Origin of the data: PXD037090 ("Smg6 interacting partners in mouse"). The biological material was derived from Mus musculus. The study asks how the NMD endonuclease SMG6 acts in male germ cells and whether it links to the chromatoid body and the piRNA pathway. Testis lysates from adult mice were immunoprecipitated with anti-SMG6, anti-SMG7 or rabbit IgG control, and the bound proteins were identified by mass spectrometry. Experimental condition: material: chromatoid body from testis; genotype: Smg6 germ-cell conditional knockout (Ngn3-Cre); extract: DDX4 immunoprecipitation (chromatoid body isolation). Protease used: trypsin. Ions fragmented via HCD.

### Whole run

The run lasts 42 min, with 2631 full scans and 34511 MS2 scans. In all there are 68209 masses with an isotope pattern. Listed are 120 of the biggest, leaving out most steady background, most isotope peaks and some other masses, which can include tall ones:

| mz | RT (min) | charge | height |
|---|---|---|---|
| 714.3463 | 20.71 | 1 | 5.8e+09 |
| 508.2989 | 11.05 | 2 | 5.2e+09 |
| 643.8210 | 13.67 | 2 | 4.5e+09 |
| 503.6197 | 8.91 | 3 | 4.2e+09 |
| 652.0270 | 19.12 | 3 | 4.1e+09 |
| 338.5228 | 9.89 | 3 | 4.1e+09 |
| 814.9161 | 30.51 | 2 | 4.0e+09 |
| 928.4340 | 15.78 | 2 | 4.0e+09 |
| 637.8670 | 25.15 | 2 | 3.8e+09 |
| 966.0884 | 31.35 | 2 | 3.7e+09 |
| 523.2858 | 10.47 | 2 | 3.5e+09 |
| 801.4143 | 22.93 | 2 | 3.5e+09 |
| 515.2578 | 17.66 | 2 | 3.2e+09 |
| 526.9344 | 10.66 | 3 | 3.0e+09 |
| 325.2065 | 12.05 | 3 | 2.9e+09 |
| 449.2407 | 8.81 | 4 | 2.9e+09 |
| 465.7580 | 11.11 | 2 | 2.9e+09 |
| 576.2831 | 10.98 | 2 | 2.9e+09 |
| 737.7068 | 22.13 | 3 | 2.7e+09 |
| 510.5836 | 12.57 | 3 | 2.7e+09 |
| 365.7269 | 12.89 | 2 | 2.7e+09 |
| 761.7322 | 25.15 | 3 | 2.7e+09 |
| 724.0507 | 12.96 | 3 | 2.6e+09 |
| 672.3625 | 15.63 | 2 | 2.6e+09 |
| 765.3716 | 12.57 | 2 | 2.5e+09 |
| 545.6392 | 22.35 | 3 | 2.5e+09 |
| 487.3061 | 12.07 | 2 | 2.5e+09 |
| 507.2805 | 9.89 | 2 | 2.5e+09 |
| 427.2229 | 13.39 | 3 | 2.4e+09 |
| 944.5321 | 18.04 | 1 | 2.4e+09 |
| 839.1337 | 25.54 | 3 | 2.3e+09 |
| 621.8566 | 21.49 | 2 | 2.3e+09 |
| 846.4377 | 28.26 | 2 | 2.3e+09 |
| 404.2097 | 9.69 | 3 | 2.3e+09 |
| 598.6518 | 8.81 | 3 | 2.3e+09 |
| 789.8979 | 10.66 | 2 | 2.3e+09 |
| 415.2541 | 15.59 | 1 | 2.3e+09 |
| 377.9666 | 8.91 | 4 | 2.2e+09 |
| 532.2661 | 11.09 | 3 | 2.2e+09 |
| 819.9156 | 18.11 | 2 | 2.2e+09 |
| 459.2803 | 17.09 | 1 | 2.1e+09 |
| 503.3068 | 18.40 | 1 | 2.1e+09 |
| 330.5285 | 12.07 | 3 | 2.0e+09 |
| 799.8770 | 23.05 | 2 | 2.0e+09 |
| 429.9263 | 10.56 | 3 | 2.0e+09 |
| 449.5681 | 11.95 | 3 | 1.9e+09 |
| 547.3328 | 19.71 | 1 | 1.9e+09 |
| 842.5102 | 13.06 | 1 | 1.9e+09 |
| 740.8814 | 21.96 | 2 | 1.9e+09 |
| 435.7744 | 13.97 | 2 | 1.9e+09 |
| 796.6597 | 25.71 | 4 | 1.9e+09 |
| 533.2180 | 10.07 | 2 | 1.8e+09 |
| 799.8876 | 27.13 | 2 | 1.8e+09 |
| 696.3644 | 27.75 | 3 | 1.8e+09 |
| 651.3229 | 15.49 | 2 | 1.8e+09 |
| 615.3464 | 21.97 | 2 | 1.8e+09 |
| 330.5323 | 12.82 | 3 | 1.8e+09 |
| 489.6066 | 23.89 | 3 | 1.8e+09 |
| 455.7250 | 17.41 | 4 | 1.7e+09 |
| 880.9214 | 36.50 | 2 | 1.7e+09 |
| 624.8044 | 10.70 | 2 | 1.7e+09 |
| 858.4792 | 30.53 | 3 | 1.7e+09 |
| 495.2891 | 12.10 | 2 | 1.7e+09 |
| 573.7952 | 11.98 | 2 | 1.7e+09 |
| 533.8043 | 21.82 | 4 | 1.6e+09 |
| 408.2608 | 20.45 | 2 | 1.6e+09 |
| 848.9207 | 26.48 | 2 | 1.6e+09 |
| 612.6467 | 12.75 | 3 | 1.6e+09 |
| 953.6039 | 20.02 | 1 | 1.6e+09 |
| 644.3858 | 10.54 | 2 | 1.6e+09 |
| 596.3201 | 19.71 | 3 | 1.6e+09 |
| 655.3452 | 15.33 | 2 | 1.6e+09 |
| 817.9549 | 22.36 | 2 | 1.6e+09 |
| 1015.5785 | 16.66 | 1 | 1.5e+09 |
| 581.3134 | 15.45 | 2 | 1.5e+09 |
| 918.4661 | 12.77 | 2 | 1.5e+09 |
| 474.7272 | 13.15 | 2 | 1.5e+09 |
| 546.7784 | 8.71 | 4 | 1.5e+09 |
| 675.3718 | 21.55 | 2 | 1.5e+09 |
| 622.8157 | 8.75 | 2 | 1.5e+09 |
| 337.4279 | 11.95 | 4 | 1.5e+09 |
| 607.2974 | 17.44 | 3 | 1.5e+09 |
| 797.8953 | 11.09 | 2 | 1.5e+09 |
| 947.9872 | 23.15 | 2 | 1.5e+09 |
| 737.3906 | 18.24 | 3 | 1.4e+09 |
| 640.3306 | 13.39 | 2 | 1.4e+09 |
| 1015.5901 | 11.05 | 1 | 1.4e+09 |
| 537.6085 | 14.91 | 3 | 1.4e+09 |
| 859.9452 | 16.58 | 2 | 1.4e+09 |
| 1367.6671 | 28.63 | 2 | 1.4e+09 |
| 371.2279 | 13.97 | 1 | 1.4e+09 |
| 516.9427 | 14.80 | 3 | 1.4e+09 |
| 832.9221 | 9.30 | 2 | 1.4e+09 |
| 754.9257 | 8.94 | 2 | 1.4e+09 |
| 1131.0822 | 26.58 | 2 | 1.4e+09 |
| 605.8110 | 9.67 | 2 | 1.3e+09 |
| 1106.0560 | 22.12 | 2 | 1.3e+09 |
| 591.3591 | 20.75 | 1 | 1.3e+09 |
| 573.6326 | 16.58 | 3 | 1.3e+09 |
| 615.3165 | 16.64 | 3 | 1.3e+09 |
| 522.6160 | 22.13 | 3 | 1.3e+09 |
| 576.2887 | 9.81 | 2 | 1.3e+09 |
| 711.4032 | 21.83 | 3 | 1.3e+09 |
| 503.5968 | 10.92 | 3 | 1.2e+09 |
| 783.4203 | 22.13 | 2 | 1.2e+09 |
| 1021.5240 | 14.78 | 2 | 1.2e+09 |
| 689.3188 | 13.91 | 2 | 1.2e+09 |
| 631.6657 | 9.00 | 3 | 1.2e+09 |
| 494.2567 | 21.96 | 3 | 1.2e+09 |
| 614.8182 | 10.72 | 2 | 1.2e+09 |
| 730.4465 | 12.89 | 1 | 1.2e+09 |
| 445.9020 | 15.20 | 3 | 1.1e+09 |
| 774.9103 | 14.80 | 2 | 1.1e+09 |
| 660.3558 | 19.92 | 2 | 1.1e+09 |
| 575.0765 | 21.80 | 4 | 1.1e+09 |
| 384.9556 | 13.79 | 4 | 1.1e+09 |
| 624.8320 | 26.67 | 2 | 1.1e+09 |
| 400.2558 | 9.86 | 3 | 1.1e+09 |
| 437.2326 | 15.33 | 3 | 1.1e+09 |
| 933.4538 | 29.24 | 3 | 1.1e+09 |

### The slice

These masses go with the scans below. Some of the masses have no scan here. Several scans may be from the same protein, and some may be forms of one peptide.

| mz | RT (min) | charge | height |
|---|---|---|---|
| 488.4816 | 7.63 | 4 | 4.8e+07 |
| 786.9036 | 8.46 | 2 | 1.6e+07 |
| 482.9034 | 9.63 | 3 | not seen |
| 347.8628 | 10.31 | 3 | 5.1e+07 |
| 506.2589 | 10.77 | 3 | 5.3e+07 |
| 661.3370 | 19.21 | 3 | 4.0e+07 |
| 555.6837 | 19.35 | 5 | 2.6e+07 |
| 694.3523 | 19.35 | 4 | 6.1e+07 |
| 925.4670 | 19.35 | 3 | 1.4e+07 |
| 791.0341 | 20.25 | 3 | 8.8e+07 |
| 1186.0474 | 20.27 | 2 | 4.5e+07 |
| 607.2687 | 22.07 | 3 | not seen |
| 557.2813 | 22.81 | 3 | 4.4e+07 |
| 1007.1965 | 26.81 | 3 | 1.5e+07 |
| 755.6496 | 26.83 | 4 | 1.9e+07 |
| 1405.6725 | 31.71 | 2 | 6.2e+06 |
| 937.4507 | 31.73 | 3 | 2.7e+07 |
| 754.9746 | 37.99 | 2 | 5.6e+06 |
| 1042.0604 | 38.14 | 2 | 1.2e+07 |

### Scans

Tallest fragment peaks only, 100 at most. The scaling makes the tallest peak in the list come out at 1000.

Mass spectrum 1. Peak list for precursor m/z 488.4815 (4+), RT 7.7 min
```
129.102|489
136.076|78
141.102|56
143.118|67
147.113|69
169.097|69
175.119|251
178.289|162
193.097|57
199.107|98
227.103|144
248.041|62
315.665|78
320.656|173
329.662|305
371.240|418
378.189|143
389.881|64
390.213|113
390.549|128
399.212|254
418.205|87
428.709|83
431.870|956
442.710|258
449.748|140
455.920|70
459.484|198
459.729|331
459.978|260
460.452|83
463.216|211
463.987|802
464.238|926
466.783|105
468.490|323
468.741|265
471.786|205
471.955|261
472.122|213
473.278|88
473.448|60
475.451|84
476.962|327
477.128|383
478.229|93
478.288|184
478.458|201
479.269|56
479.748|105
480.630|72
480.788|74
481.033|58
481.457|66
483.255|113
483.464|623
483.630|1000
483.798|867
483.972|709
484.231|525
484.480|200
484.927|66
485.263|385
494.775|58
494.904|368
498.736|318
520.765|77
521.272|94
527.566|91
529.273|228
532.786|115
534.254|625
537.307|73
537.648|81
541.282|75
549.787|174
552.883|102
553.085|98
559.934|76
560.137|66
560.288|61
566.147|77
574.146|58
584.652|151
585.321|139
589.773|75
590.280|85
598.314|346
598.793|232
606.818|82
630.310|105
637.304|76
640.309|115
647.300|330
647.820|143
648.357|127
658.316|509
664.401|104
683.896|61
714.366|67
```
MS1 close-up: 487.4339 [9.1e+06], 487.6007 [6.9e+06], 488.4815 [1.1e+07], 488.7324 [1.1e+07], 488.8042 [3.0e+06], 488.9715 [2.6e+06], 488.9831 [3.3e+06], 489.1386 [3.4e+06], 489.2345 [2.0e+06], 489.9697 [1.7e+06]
Matches: unknown

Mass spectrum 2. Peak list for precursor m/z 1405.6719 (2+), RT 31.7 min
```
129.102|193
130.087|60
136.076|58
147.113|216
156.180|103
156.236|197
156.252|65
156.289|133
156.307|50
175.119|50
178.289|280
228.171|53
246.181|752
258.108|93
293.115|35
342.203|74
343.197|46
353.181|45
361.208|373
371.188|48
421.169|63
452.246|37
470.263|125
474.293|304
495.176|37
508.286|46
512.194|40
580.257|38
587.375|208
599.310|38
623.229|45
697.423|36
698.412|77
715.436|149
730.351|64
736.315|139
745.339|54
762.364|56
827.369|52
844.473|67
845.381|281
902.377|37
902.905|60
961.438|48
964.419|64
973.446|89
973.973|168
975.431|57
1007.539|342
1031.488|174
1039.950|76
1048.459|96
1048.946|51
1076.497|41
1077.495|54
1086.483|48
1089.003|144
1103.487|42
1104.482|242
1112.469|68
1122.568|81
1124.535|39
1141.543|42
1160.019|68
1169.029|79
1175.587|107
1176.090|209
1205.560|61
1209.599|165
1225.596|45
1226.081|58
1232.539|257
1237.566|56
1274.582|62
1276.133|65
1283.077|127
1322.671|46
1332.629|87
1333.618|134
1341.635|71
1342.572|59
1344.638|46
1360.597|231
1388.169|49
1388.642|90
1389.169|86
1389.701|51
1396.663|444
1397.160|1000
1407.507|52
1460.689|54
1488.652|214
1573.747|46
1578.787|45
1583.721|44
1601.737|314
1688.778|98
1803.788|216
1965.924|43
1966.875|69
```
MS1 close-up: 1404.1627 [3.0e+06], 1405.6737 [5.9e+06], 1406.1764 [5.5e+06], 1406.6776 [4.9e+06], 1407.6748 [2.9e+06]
Matches:
* EMAEIRDQMQQQLSDYEQLLDVK (confidence 99%)
Protein: Lamin-B1 (Lmnb1, P14733)
Explained peaks:
y1-H2O	129.102
y1-NH3	130.087
immonium Y	136.076
y1	147.113
y2-H2O	228.171
y2	246.181
internal EQ	258.108
internal YE	293.115
internal LLD	342.203
y3-H2O	343.197
y3	361.208
internal YEQ	421.169
internal QLLD	470.263
y4	474.293
y5	587.375
y6-H2O	697.423
y6-NH3	698.412
y6	715.436
b6	730.351
b12-NH3^2	736.315
b7-H2O	827.369
y7	844.473
b7	845.381
b8	973.446
b16-NH3^2	975.431
y8	1007.539
b17-NH3^2	1039.950
b17^2	1048.459
b9-H2O	1086.483
b18-H2O^2	1103.487
b9	1104.482
b18^2	1112.469
y9	1122.568
b19-H2O^2	1160.019
b19^2	1169.029
y19^2	1175.587
y19^2 iso1	1176.090
y10	1209.599
b10	1232.539
b21-NH3^2	1274.582
b21^2	1283.077
y11	1322.671
b22^2	1332.629
b11-H2O	1342.572
b11	1360.597
parent-H2O^2	1396.663
parent-NH3^2	1397.160
b12	1488.652
a13	1573.747
y13	1578.787
b13-H2O	1583.721
b13	1601.737
b14	1688.778
b15	1803.788
b16	1966.875

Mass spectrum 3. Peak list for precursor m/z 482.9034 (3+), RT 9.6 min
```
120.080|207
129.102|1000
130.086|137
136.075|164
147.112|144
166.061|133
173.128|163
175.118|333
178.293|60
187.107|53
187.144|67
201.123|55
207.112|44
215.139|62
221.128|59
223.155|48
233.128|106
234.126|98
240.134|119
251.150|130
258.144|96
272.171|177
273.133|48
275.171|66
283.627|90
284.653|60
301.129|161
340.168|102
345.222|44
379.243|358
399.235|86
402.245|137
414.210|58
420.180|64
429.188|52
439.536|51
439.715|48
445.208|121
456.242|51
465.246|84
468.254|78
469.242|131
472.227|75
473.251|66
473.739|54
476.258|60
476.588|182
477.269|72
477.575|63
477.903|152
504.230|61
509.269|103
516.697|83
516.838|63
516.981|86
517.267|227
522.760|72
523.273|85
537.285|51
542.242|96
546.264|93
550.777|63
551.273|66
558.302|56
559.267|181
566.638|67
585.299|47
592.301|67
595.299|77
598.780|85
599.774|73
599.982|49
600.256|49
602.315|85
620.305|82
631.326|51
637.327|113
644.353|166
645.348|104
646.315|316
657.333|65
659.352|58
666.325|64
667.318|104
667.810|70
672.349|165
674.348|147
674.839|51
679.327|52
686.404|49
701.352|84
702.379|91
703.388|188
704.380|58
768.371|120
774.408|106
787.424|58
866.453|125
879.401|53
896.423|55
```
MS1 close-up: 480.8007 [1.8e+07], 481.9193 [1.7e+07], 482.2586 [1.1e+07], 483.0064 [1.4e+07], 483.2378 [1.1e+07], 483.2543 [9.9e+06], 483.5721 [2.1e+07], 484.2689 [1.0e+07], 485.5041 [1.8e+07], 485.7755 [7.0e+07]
Matches:
* IHYHQMQSFQK (confidence 99%)
Protein: Cholesterol side-chain cleavage enzyme, mitochondrial (Cyp11a1, Q9QZ82)
Explained peaks:
immonium F	120.080
y1-H2O	129.102
y1-NH3	130.086
immonium Y	136.075
y1	147.112
a2	223.155
b2	251.150
y2-NH3	258.144
y2	275.171
b5^2	340.168
b3	414.210
y7-H2O^2	439.715
y10^3	445.208
b8-H2O^2	504.230
y4	509.269
a4	523.273
b4	551.273
y9^2	598.780
y5-NH3	620.305
y5	637.327
y10^2	667.318
b5	679.327
y6	768.371
y7-NH3	879.401
y7	896.423

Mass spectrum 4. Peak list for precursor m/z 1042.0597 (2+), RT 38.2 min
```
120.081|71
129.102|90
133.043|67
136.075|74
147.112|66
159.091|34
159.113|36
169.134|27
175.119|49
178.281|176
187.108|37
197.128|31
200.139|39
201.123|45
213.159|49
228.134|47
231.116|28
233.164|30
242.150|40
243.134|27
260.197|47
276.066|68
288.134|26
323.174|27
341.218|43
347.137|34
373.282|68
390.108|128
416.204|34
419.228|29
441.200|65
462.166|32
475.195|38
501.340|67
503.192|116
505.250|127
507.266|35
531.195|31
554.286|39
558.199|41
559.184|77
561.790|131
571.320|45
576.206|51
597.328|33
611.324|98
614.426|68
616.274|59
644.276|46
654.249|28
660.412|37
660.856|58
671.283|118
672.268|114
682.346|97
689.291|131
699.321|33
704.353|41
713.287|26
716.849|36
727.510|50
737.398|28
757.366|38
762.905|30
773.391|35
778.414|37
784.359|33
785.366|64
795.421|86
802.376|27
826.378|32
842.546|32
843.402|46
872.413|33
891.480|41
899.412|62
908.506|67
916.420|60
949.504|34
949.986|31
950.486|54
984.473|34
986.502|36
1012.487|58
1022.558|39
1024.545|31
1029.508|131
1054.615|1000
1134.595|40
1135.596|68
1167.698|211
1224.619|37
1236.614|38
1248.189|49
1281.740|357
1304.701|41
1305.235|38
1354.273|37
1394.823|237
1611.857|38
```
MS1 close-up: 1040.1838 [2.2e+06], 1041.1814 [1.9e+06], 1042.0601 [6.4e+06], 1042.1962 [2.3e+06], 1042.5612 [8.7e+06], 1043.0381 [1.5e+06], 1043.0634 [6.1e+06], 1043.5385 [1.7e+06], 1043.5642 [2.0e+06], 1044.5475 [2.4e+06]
Matches:
* SVC(cam)DNLLNIPDDILQLLK (confidence 99%)
Protein: Dipeptidase 3 (Dpep3, Q9DA79)
Explained peaks:
y1-H2O	129.102
immonium C(cam)	133.043
y1	147.112
a2	159.113
b2	187.108
internal NL-CO	200.139
internal NL	228.134
internal LQ	242.150
y2	260.197
internal C(cam)D	276.066
internal NLL	341.218
b3	347.137
y3	373.282
internal C(cam)DN	390.108
internal IPDD	441.200
b4	462.166
y4	501.340
internal C(cam)DNL	503.192
internal PDDIL	554.286
b5-H2O	558.199
b5-NH3	559.184
b5	576.206
y5	614.426
b6-H2O	671.283
b6-NH3	672.268
internal PDDILQ	682.346
b6	689.291
y6	727.510
b7-H2O	784.359
b7	802.376
y7	842.546
b8	916.420
b9-NH3	1012.487
b9	1029.508
y9	1054.615
y10	1167.698
y11	1281.740
y12	1394.823

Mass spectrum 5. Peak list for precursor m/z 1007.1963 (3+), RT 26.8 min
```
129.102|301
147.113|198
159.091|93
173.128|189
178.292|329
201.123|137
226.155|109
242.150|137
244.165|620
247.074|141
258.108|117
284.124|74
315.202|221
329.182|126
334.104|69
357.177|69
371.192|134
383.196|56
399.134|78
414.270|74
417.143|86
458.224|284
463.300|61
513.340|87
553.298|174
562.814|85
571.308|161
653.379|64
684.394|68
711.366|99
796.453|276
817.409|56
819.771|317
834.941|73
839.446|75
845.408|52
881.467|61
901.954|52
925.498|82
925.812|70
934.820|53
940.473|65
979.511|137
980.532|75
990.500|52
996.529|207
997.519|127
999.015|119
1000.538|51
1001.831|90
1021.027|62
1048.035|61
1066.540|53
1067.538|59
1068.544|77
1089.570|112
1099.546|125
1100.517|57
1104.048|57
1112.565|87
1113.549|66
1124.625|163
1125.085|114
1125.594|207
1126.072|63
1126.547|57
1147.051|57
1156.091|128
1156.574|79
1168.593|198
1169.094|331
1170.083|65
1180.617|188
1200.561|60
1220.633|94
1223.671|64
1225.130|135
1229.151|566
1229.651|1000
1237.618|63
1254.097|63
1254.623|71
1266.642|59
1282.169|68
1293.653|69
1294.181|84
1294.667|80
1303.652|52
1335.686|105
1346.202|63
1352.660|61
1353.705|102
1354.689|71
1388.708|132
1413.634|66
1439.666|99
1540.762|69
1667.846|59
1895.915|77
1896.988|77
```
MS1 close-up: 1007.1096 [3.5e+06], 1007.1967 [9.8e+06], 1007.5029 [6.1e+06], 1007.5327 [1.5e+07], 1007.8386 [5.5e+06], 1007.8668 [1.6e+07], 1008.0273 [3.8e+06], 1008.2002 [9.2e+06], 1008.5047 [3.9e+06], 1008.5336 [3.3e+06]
Matches:
* SLQELLSAHSLSSWGAEVKAEPGEVVAPK (confidence 99%)
Protein: Poly [ADP-ribose] polymerase (Parp1, Q921K2)
Explained peaks:
y1-H2O	129.102
y1	147.113
immonium W	159.091
a2	173.128
b2	201.123
y2-H2O	226.155
internal LQ	242.150
y2	244.165
internal QE	258.108
internal EPG	284.124
y3	315.202
b3	329.182
internal GAEV	357.177
internal LQE	371.192
y4	414.270
b4	458.224
y5	513.340
b5-H2O	553.298
y11^2	562.814
b5	571.308
b6	684.394
y8	796.453
y9	925.498
b9	979.511
y10	996.529
y20^2	1021.027
b20^2	1048.035
b10	1066.540
b10 iso1	1067.538
b10 iso2	1068.544
y21^2	1089.570
b21-NH3^2	1104.048
b21^2	1112.565
y11	1124.625
y22^2	1125.085
y22^2 iso1	1125.594
y23^2	1168.593
y23^2 iso1	1169.094
b23-H2O^2	1180.617
y24^2	1225.130
b25-H2O^2	1294.667
b25^2	1303.652
b13-H2O	1335.686
y26^2	1346.202
b13	1353.705
b27^2	1388.708
b16	1667.846
b18	1895.915

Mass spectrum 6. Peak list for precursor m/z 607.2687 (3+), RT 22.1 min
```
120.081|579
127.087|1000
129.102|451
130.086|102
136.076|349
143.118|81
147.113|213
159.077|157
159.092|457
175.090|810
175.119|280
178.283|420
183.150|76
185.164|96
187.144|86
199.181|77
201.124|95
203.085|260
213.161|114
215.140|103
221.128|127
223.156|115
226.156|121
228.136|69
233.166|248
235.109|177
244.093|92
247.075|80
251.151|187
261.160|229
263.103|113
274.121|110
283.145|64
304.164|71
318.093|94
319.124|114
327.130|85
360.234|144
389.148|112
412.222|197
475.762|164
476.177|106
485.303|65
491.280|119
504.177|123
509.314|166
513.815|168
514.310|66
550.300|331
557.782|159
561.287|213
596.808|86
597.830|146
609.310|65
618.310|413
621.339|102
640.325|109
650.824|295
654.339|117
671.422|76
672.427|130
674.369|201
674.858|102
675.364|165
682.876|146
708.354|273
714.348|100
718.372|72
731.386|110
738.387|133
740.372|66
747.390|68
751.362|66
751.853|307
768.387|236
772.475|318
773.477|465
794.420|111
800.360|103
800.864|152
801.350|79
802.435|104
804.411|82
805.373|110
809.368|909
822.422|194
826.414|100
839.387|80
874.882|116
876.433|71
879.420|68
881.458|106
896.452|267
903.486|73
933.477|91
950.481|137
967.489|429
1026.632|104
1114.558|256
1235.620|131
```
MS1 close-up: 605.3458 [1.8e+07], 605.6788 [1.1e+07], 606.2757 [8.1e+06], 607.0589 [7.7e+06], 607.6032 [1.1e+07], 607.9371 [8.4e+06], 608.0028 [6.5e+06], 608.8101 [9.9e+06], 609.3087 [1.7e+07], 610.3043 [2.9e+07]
Matches:
* AMDSDWFAQNYMGRK (confidence 99%)
Protein: Trifunctional enzyme subunit beta, mitochondrial (Hadhb, Q99JY0)
Explained peaks:
immonium F	120.081
y1-H2O	129.102
y1-NH3	130.086
immonium Y	136.076
y1	147.113
immonium W	159.092
a2	175.090
b2	203.085
y3	360.234
internal SDW	389.148
y4	491.280
internal DSDW	504.177
y9^2	557.782
y10^2	650.824
y5	654.339
y6-NH3	751.362
y12^2	751.853
y6	768.387
y13-H2O^2	800.360
y13-NH3^2	800.864
y13^2	809.368
y14^2	874.882
y7-NH3	879.420
y7	896.452
y8	967.489
y9	1114.558

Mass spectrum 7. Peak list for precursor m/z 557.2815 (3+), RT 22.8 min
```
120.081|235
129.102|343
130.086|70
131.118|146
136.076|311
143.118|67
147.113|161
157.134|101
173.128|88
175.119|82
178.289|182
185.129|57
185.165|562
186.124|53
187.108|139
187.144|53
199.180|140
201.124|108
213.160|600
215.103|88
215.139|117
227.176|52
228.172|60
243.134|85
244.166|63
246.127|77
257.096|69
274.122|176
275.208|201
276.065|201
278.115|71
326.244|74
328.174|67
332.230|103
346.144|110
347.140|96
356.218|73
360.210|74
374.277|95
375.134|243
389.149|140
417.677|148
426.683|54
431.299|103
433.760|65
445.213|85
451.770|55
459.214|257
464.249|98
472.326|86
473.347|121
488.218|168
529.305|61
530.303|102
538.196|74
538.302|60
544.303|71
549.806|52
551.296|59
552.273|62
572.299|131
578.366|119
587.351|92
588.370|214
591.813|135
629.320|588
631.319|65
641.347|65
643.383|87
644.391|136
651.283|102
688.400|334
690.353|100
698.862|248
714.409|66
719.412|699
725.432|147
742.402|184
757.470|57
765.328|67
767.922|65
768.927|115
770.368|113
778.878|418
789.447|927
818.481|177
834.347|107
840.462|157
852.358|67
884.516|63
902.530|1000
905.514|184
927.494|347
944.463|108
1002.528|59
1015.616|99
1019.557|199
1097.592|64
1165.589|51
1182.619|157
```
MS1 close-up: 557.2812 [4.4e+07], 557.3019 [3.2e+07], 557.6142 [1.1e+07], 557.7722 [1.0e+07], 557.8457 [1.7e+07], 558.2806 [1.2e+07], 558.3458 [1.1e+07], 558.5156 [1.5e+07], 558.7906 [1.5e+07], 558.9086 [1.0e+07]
Matches:
* IC(cam)DVYNSVMDVVKK (confidence 99%)
Protein: FACT complex subunit SPT16 (Supt16h, Q920B9)
Explained peaks:
y1-H2O	129.102
y1-NH3	130.086
immonium Y	136.076
y1	147.113
a2	246.127
b2	274.122
y2	275.208
internal VMD	346.144
y6^2	360.210
y3	374.277
internal C(cam)DV	375.134
b3	389.149
internal VMDV	445.213
y4	473.347
b4	488.218
internal C(cam)DVY	538.196
y5	588.370
y10^2	591.813
y11^2	641.347
b5	651.283
y12-NH3^2	690.353
y12^2	698.862
y6	719.412
b6	765.328
y13-NH3^2	770.368
y13^2	778.878
y7	818.481
b7-H2O	834.347
b7	852.358
y8	905.514
y9-NH3	1002.528
y9	1019.557
y10-NH3	1165.589
y10	1182.619
Another precursor seems to contribute: VLITTDLLAR, 2+, precursor 557.85. Ions: y1 175.119, b2 213.160, b3 326.244, y4 472.326, y5 587.351, y6 688.400, y7 789.447, y8 902.530, y9 1015.616

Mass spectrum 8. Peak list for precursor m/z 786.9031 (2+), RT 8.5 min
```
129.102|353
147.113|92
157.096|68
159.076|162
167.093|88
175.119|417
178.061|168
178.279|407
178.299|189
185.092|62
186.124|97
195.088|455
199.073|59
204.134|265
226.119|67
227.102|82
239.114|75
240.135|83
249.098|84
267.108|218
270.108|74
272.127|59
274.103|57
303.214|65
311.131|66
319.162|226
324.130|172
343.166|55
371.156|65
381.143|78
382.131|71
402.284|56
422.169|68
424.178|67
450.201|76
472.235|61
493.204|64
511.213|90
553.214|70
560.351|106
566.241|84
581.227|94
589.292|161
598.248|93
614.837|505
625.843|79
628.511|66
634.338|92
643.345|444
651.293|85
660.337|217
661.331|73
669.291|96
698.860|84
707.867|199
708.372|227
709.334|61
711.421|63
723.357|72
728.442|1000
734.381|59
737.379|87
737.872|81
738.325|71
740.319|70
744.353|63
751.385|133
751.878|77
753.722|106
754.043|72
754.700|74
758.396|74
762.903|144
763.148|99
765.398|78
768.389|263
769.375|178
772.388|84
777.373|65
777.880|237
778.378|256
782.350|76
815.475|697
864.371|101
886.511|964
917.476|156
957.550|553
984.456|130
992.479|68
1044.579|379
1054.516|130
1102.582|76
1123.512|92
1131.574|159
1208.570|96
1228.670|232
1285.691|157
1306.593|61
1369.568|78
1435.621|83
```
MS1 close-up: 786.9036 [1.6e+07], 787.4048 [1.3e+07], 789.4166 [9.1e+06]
Matches:
* ASEGPSSAASPAGTVKR (confidence 99%)
Protein: Nucleolar pre-ribosomal-associated protein 1 (Urb1, Q571H0)
Explained peaks:
internal PS-CO	157.096
b2	159.076
y1	175.119
internal PS	185.092
internal PAG	226.119
b3-H2O	270.108
internal PSS	272.127
internal SEG	274.103
y2	303.214
internal SEGP	371.156
y3	402.284
b5-H2O	424.178
b6-H2O	511.213
y5	560.351
b7-H2O	598.248
y13^2	614.837
y14-H2O^2	634.338
y14^2	643.345
b8-H2O	669.291
y15-H2O^2	698.860
y15^2	707.867
y15^2 iso1	708.372
y7-NH3	711.421
y7	728.442
b9-H2O	740.319
y16^2	751.385
y8	815.475
y9	886.511
y10	957.550
y11	1044.579
y13	1228.670
y14	1285.691

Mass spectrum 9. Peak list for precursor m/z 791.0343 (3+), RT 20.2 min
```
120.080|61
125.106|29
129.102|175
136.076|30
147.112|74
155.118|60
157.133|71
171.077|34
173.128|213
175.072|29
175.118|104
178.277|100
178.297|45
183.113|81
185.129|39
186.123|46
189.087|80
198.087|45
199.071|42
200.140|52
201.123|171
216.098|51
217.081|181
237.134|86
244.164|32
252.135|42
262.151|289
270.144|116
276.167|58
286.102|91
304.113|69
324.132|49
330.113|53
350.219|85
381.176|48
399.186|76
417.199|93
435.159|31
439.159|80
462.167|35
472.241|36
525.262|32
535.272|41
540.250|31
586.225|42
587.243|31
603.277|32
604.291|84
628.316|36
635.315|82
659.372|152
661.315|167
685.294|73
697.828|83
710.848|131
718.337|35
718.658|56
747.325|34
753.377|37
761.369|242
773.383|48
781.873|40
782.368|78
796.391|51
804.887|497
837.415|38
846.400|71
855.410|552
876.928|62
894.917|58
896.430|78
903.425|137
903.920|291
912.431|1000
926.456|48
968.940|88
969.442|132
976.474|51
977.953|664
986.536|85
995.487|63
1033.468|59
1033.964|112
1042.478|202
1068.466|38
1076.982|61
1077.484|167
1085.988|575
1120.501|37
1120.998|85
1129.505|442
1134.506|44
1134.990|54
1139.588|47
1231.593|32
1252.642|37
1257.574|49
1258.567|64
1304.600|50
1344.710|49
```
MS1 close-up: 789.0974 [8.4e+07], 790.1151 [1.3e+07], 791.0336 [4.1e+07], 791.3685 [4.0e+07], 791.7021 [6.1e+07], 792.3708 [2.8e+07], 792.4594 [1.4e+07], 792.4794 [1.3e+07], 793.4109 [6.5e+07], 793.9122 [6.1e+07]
Matches:
* LSSEMNTSTVNSAREELMESR (confidence 99%)
Protein: Lamin-B1 (Lmnb1, P14733)
Explained peaks:
internal TS-H2O	171.077
a2	173.128
internal SS	175.072
y1	175.118
b2-H2O	183.113
internal TS	189.087
internal NT-H2O	198.087
internal SE-H2O	199.071
b2	201.123
internal NT	216.098
internal SE	217.081
y2	262.151
b3-H2O	270.144
internal SSE-H2O	286.102
internal SSE	304.113
b4-H2O	399.186
b4	417.199
internal SEMN	462.167
y8^2	525.262
y10^2	604.291
y5	635.315
y11^2	661.315
y12^2	710.848
y6-NH3	747.325
y13^2	761.369
y14^2	804.887
y15-H2O^2	846.400
y15^2	855.410
y16-H2O^2	903.425
y16-NH3^2	903.920
y16^2	912.431
y17-H2O^2	968.940
y17-NH3^2	969.442
y17^2	977.953
y18-NH3^2	1033.964
y18^2	1042.478
y19-H2O^2	1076.982
y19-NH3^2	1077.484
y19^2	1085.988
y20-H2O^2	1120.501
y20-NH3^2	1120.998
y20^2	1129.505

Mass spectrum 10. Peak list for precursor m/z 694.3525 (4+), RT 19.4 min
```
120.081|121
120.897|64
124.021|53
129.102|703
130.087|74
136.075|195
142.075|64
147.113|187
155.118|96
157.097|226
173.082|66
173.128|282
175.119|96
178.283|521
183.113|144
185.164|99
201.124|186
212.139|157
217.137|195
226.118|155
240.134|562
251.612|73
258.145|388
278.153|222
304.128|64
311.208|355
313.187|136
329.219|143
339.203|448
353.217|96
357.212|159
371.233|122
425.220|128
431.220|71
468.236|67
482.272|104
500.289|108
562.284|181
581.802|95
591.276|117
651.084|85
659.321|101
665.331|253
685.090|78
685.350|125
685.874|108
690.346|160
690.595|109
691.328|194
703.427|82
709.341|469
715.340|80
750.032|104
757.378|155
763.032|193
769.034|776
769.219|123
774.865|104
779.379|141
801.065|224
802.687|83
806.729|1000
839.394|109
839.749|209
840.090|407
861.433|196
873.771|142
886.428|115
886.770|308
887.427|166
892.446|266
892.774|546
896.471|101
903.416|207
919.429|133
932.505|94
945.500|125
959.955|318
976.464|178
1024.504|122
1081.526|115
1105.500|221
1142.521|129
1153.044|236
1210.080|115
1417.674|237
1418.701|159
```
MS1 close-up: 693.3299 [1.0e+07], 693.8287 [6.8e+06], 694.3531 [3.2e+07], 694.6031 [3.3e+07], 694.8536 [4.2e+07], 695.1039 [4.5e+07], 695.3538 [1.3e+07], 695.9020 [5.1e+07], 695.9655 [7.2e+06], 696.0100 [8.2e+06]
Matches:
* VGTVIGSNKLEQMPSKEDAVEHFMK (confidence 99%)
Protein: Poly [ADP-ribose] polymerase (Parp1, Q921K2)
Explained peaks:
immonium F	120.081
a2	129.102
y1-NH3	130.087
y1	147.113
b2	157.097
internal TV-CO	173.128
internal TV-H2O	183.113
internal TV	201.124
b3-H2O	240.134
b3	258.145
y2	278.153
internal PSK	313.187
a4	329.219
b4-H2O	339.203
b4	357.212
y3	425.220
y7^2	431.220
y4	562.284
y5	691.328
y12^2	709.341
y19^3	750.032
y20^3	769.034
y13^2	774.865
y21^3	806.729
y22^3	839.749
y22^3 iso1	840.090
y7	861.433
y24^3	892.446
y24^3 iso1	892.774
y15^2	903.416
y16^2	959.955
y8	976.464
y9	1105.500
y20^2	1153.044
y12	1417.674

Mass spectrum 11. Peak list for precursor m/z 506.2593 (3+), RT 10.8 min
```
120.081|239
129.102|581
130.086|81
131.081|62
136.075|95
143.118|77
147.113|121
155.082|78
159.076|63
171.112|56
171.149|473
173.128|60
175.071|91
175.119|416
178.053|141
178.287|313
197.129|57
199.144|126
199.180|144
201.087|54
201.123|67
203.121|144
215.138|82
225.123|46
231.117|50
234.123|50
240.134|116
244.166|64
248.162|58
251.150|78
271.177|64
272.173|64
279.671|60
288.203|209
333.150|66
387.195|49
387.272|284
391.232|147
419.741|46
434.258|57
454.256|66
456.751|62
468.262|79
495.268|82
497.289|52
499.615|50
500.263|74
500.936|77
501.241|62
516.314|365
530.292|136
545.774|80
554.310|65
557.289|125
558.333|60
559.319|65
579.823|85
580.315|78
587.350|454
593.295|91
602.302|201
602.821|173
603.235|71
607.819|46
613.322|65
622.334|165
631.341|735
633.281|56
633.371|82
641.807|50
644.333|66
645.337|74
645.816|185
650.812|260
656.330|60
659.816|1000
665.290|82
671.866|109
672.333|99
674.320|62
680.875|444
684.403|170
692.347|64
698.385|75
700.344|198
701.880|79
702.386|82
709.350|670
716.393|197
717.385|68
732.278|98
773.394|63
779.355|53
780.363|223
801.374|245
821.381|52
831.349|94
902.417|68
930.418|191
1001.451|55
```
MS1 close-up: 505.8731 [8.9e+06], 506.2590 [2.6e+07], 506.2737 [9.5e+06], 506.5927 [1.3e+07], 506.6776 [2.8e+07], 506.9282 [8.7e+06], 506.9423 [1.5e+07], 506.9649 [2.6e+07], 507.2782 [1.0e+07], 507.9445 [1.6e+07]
Matches:
* VVDRDSEEAEVIR (confidence 99%)
Protein: Poly [ADP-ribose] polymerase (Parp1, Q921K2)
Explained peaks:
a2	171.149
y1	175.119
b2	199.144
internal EA	201.087
y2-NH3	271.177
y2	288.203
y3	387.272
y4	516.314
y5	587.350
y10-H2O^2	593.295
y10^2	602.302
a6	644.333
y11-H2O^2	650.812
y11^2	659.816
b6	672.333
y6-H2O	698.385
y12-H2O^2	700.344
y12^2	709.350
y6	716.393
b7	801.374
a8	902.417
b8	930.418
b9	1001.451

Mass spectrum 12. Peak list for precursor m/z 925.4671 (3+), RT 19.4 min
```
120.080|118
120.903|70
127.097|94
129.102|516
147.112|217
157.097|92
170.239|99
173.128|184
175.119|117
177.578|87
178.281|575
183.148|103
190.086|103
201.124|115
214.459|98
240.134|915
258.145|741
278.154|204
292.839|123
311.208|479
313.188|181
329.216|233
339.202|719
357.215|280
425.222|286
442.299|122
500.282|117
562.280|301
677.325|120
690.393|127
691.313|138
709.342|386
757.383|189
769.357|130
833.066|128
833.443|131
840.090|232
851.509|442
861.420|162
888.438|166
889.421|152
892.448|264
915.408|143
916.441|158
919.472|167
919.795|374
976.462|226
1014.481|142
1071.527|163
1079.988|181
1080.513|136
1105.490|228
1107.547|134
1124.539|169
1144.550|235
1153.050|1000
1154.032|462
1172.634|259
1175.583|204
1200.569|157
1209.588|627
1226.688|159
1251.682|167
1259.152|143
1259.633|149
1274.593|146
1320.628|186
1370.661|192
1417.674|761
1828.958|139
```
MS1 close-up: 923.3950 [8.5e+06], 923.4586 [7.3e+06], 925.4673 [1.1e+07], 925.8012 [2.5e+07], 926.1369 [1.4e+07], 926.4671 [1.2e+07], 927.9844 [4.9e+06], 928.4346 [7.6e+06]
The same neutral mass as scan 10, in a different charge state and at about the same time. Recurring here: scan 10's y5, y7, y8, y9, y12, y12^2, y20^2 and y24^3.
Matches:
* VGTVIGSNKLEQMPSKEDAVEHFMK (confidence 99%)
Protein: Poly [ADP-ribose] polymerase (Parp1, Q921K2)
Explained peaks:
immonium F	120.080
a2	129.102
y1	147.112
b2	157.097
internal TV-CO	173.128
internal TV	201.124
b3-H2O	240.134
b3	258.145
y2	278.154
internal PSK	313.188
a4	329.216
b4-H2O	339.202
b4	357.215
y3	425.222
y4	562.280
y5	691.313
y12^2	709.342
y7	861.420
y24^3	892.448
parent-H2O^3	919.472
parent-NH3^3	919.795
y8	976.462
y9	1105.490
y19^2	1124.539
y20-NH3^2	1144.550
y20^2	1153.050
b22^2	1175.583
y21-H2O^2	1200.569
y21^2	1209.588
b12	1226.688
y22^2	1259.152
y11	1320.628
y12	1417.674

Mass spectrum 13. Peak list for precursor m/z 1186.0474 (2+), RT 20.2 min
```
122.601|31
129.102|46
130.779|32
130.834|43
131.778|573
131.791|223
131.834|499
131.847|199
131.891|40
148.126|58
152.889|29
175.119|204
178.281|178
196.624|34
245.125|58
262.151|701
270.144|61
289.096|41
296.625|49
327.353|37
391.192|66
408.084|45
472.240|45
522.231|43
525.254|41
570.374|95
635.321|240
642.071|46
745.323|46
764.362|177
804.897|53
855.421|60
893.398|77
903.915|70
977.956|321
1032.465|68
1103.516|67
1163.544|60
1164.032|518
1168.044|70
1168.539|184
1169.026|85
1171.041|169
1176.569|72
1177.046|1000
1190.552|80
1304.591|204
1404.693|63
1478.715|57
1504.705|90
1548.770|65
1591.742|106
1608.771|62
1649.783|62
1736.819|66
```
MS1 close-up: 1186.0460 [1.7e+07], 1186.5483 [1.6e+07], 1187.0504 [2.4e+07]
The same neutral mass as scan 9, at another charge and at about the same time. Shared peaks include scan 9's y1, y2, y5, y14^2, y15^2 and y17^2.
Matches:
* LSSEMNTSTVNSAREELMESR (confidence 99%)
Protein: Lamin-B1 (Lmnb1, P14733)
Explained peaks:
y1	175.119
y2-NH3	245.125
y2	262.151
b3-H2O	270.144
y3	391.192
y4	522.231
y5	635.321
b7-H2O	745.323
y6	764.362
y14^2	804.897
y15^2	855.421
y7	893.398
y16-NH3^2	903.915
y17^2	977.956
b10-H2O	1032.465
y9-NH3	1103.516
parent-H2O^2	1177.046
y10-NH3	1190.552
b13-H2O	1304.591
b14	1478.715
y13-NH3	1504.705
y14-NH3	1591.742
y14	1608.771

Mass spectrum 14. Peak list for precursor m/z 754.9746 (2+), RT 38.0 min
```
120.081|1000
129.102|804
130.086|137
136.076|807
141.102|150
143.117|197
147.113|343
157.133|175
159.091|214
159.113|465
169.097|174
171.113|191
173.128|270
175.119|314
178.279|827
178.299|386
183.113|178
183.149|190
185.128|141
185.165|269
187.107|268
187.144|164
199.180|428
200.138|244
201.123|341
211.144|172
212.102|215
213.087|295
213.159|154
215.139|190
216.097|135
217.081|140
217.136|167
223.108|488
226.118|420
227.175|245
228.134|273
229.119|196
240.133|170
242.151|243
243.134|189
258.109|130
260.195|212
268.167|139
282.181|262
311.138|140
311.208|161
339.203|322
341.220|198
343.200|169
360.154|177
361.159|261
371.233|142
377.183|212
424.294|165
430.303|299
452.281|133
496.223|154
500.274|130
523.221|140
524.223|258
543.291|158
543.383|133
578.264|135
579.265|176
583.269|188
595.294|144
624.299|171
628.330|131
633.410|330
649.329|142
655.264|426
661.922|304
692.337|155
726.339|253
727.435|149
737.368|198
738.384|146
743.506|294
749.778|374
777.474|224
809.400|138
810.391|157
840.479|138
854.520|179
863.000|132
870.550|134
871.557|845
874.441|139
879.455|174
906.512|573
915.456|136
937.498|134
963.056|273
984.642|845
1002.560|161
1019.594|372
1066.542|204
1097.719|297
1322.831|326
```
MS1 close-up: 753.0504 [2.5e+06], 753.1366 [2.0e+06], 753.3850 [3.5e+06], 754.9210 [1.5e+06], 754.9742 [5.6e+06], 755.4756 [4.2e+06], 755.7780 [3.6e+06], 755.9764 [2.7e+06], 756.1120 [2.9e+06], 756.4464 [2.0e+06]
Matches:
* SVGPALLQSLLGLLK (confidence 99%)
Protein: Nucleolar pre-ribosomal-associated protein 1 (Urb1, Q571H0)
Explained peaks:
y1-H2O	129.102
y1-NH3	130.086
y1	147.113
a2	159.113
b2-H2O	169.097
b2	187.107
b3-H2O	226.118
y2	260.195
internal PAL	282.181
internal GPAL	339.203
y4	430.303
y5	543.383
y12^2	633.410
y13^2	661.922
y7	743.506
y8-NH3	854.520
y8	871.557
y9	984.642
y10	1097.719
y13	1322.831

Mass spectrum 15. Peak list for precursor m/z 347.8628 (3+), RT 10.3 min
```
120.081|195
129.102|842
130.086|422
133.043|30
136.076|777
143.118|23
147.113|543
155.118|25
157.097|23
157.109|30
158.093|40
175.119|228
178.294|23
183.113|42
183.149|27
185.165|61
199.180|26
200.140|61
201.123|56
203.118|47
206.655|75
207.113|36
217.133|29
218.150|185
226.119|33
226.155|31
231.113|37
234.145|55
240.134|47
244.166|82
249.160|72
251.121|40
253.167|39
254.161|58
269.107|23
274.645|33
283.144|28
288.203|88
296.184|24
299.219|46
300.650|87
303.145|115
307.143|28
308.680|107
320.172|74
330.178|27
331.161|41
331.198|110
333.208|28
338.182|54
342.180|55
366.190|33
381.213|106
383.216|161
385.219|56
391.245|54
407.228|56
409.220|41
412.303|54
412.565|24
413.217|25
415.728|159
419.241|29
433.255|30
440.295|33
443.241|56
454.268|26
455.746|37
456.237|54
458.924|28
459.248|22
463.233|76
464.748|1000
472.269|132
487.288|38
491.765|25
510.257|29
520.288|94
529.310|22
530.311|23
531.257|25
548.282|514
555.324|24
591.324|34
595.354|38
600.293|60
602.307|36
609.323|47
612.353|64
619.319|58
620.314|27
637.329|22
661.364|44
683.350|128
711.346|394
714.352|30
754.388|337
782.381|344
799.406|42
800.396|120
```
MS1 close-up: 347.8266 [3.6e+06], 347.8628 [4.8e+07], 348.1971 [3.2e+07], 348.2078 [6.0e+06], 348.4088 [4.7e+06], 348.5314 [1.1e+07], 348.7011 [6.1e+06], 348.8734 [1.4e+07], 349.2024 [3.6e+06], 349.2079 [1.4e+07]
Matches:
* LYRVEYAK (confidence 99%)
Protein: Poly [ADP-ribose] polymerase (Parp1, Q921K2)
Explained peaks:
y1-H2O	129.102
y1-NH3	130.086
immonium Y	136.076
y1	147.113
y2-H2O	200.140
y2-NH3	201.123
b3^2	217.133
y2	218.150
a2	249.160
y3	381.213
y6^2	383.216
internal RVE	385.219
internal YRV	419.241
b3	433.255
y7-H2O^2	455.746
y7-NH3^2	456.237
y7^2	464.748
y4	510.257
internal YRVE	548.282
y5	609.323
b5	661.364

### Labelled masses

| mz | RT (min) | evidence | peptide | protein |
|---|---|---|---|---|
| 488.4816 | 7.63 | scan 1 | unknown | - |
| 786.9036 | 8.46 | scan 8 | ASEGPSSAASPAGTVKR | Urb1 |
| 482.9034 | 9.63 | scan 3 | IHYHQMQSFQK | Cyp11a1 |
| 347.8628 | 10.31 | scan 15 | LYRVEYAK | Parp1 |
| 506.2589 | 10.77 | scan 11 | VVDRDSEEAEVIR | Parp1 |
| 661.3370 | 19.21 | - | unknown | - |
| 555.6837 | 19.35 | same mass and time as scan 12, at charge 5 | VGTVIGSNKLEQMPSKEDAVEHFMK | Parp1 |
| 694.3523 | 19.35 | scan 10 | VGTVIGSNKLEQMPSKEDAVEHFMK | Parp1 |
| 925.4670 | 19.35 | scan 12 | VGTVIGSNKLEQMPSKEDAVEHFMK | Parp1 |
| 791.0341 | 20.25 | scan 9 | LSSEMNTSTVNSAREELMESR | Lmnb1 |
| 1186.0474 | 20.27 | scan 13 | LSSEMNTSTVNSAREELMESR | Lmnb1 |
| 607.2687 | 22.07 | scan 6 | AMDSDWFAQNYMGRK | Hadhb |
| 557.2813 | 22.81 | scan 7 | IC(cam)DVYNSVMDVVKK | Supt16h |
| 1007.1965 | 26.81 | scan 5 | SLQELLSAHSLSSWGAEVKAEPGEVVAPK | Parp1 |
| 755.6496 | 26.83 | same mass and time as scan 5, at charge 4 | SLQELLSAHSLSSWGAEVKAEPGEVVAPK | Parp1 |
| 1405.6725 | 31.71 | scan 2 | EMAEIRDQMQQQLSDYEQLLDVK | Lmnb1 |
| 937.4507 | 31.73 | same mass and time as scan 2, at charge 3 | EMAEIRDQMQQQLSDYEQLLDVK | Lmnb1 |
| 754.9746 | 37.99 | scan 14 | SVGPALLQSLLGLLK | Urb1 |
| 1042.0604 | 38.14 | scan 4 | SVC(cam)DNLLNIPDDILQLLK | Dpep3 |

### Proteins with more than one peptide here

- Scans 2, 9 and 13: 2 peptides of Lamin-B1 (Lmnb1, P14733). These scans cover residues 278-298 and 346-368 of its 588 residues.
- Scans 5, 10, 11, 12 and 15: 4 peptides of Poly [ADP-ribose] polymerase (Parp1, Q921K2). These scans cover residues 8-15, 469-497, 592-616 and 803-815 of its 1014 residues.
- Scans 8 and 14: 2 peptides of Nucleolar pre-ribosomal-associated protein 1 (Urb1, Q571H0). These scans cover residues 8-24 and 947-961 of its 2274 residues.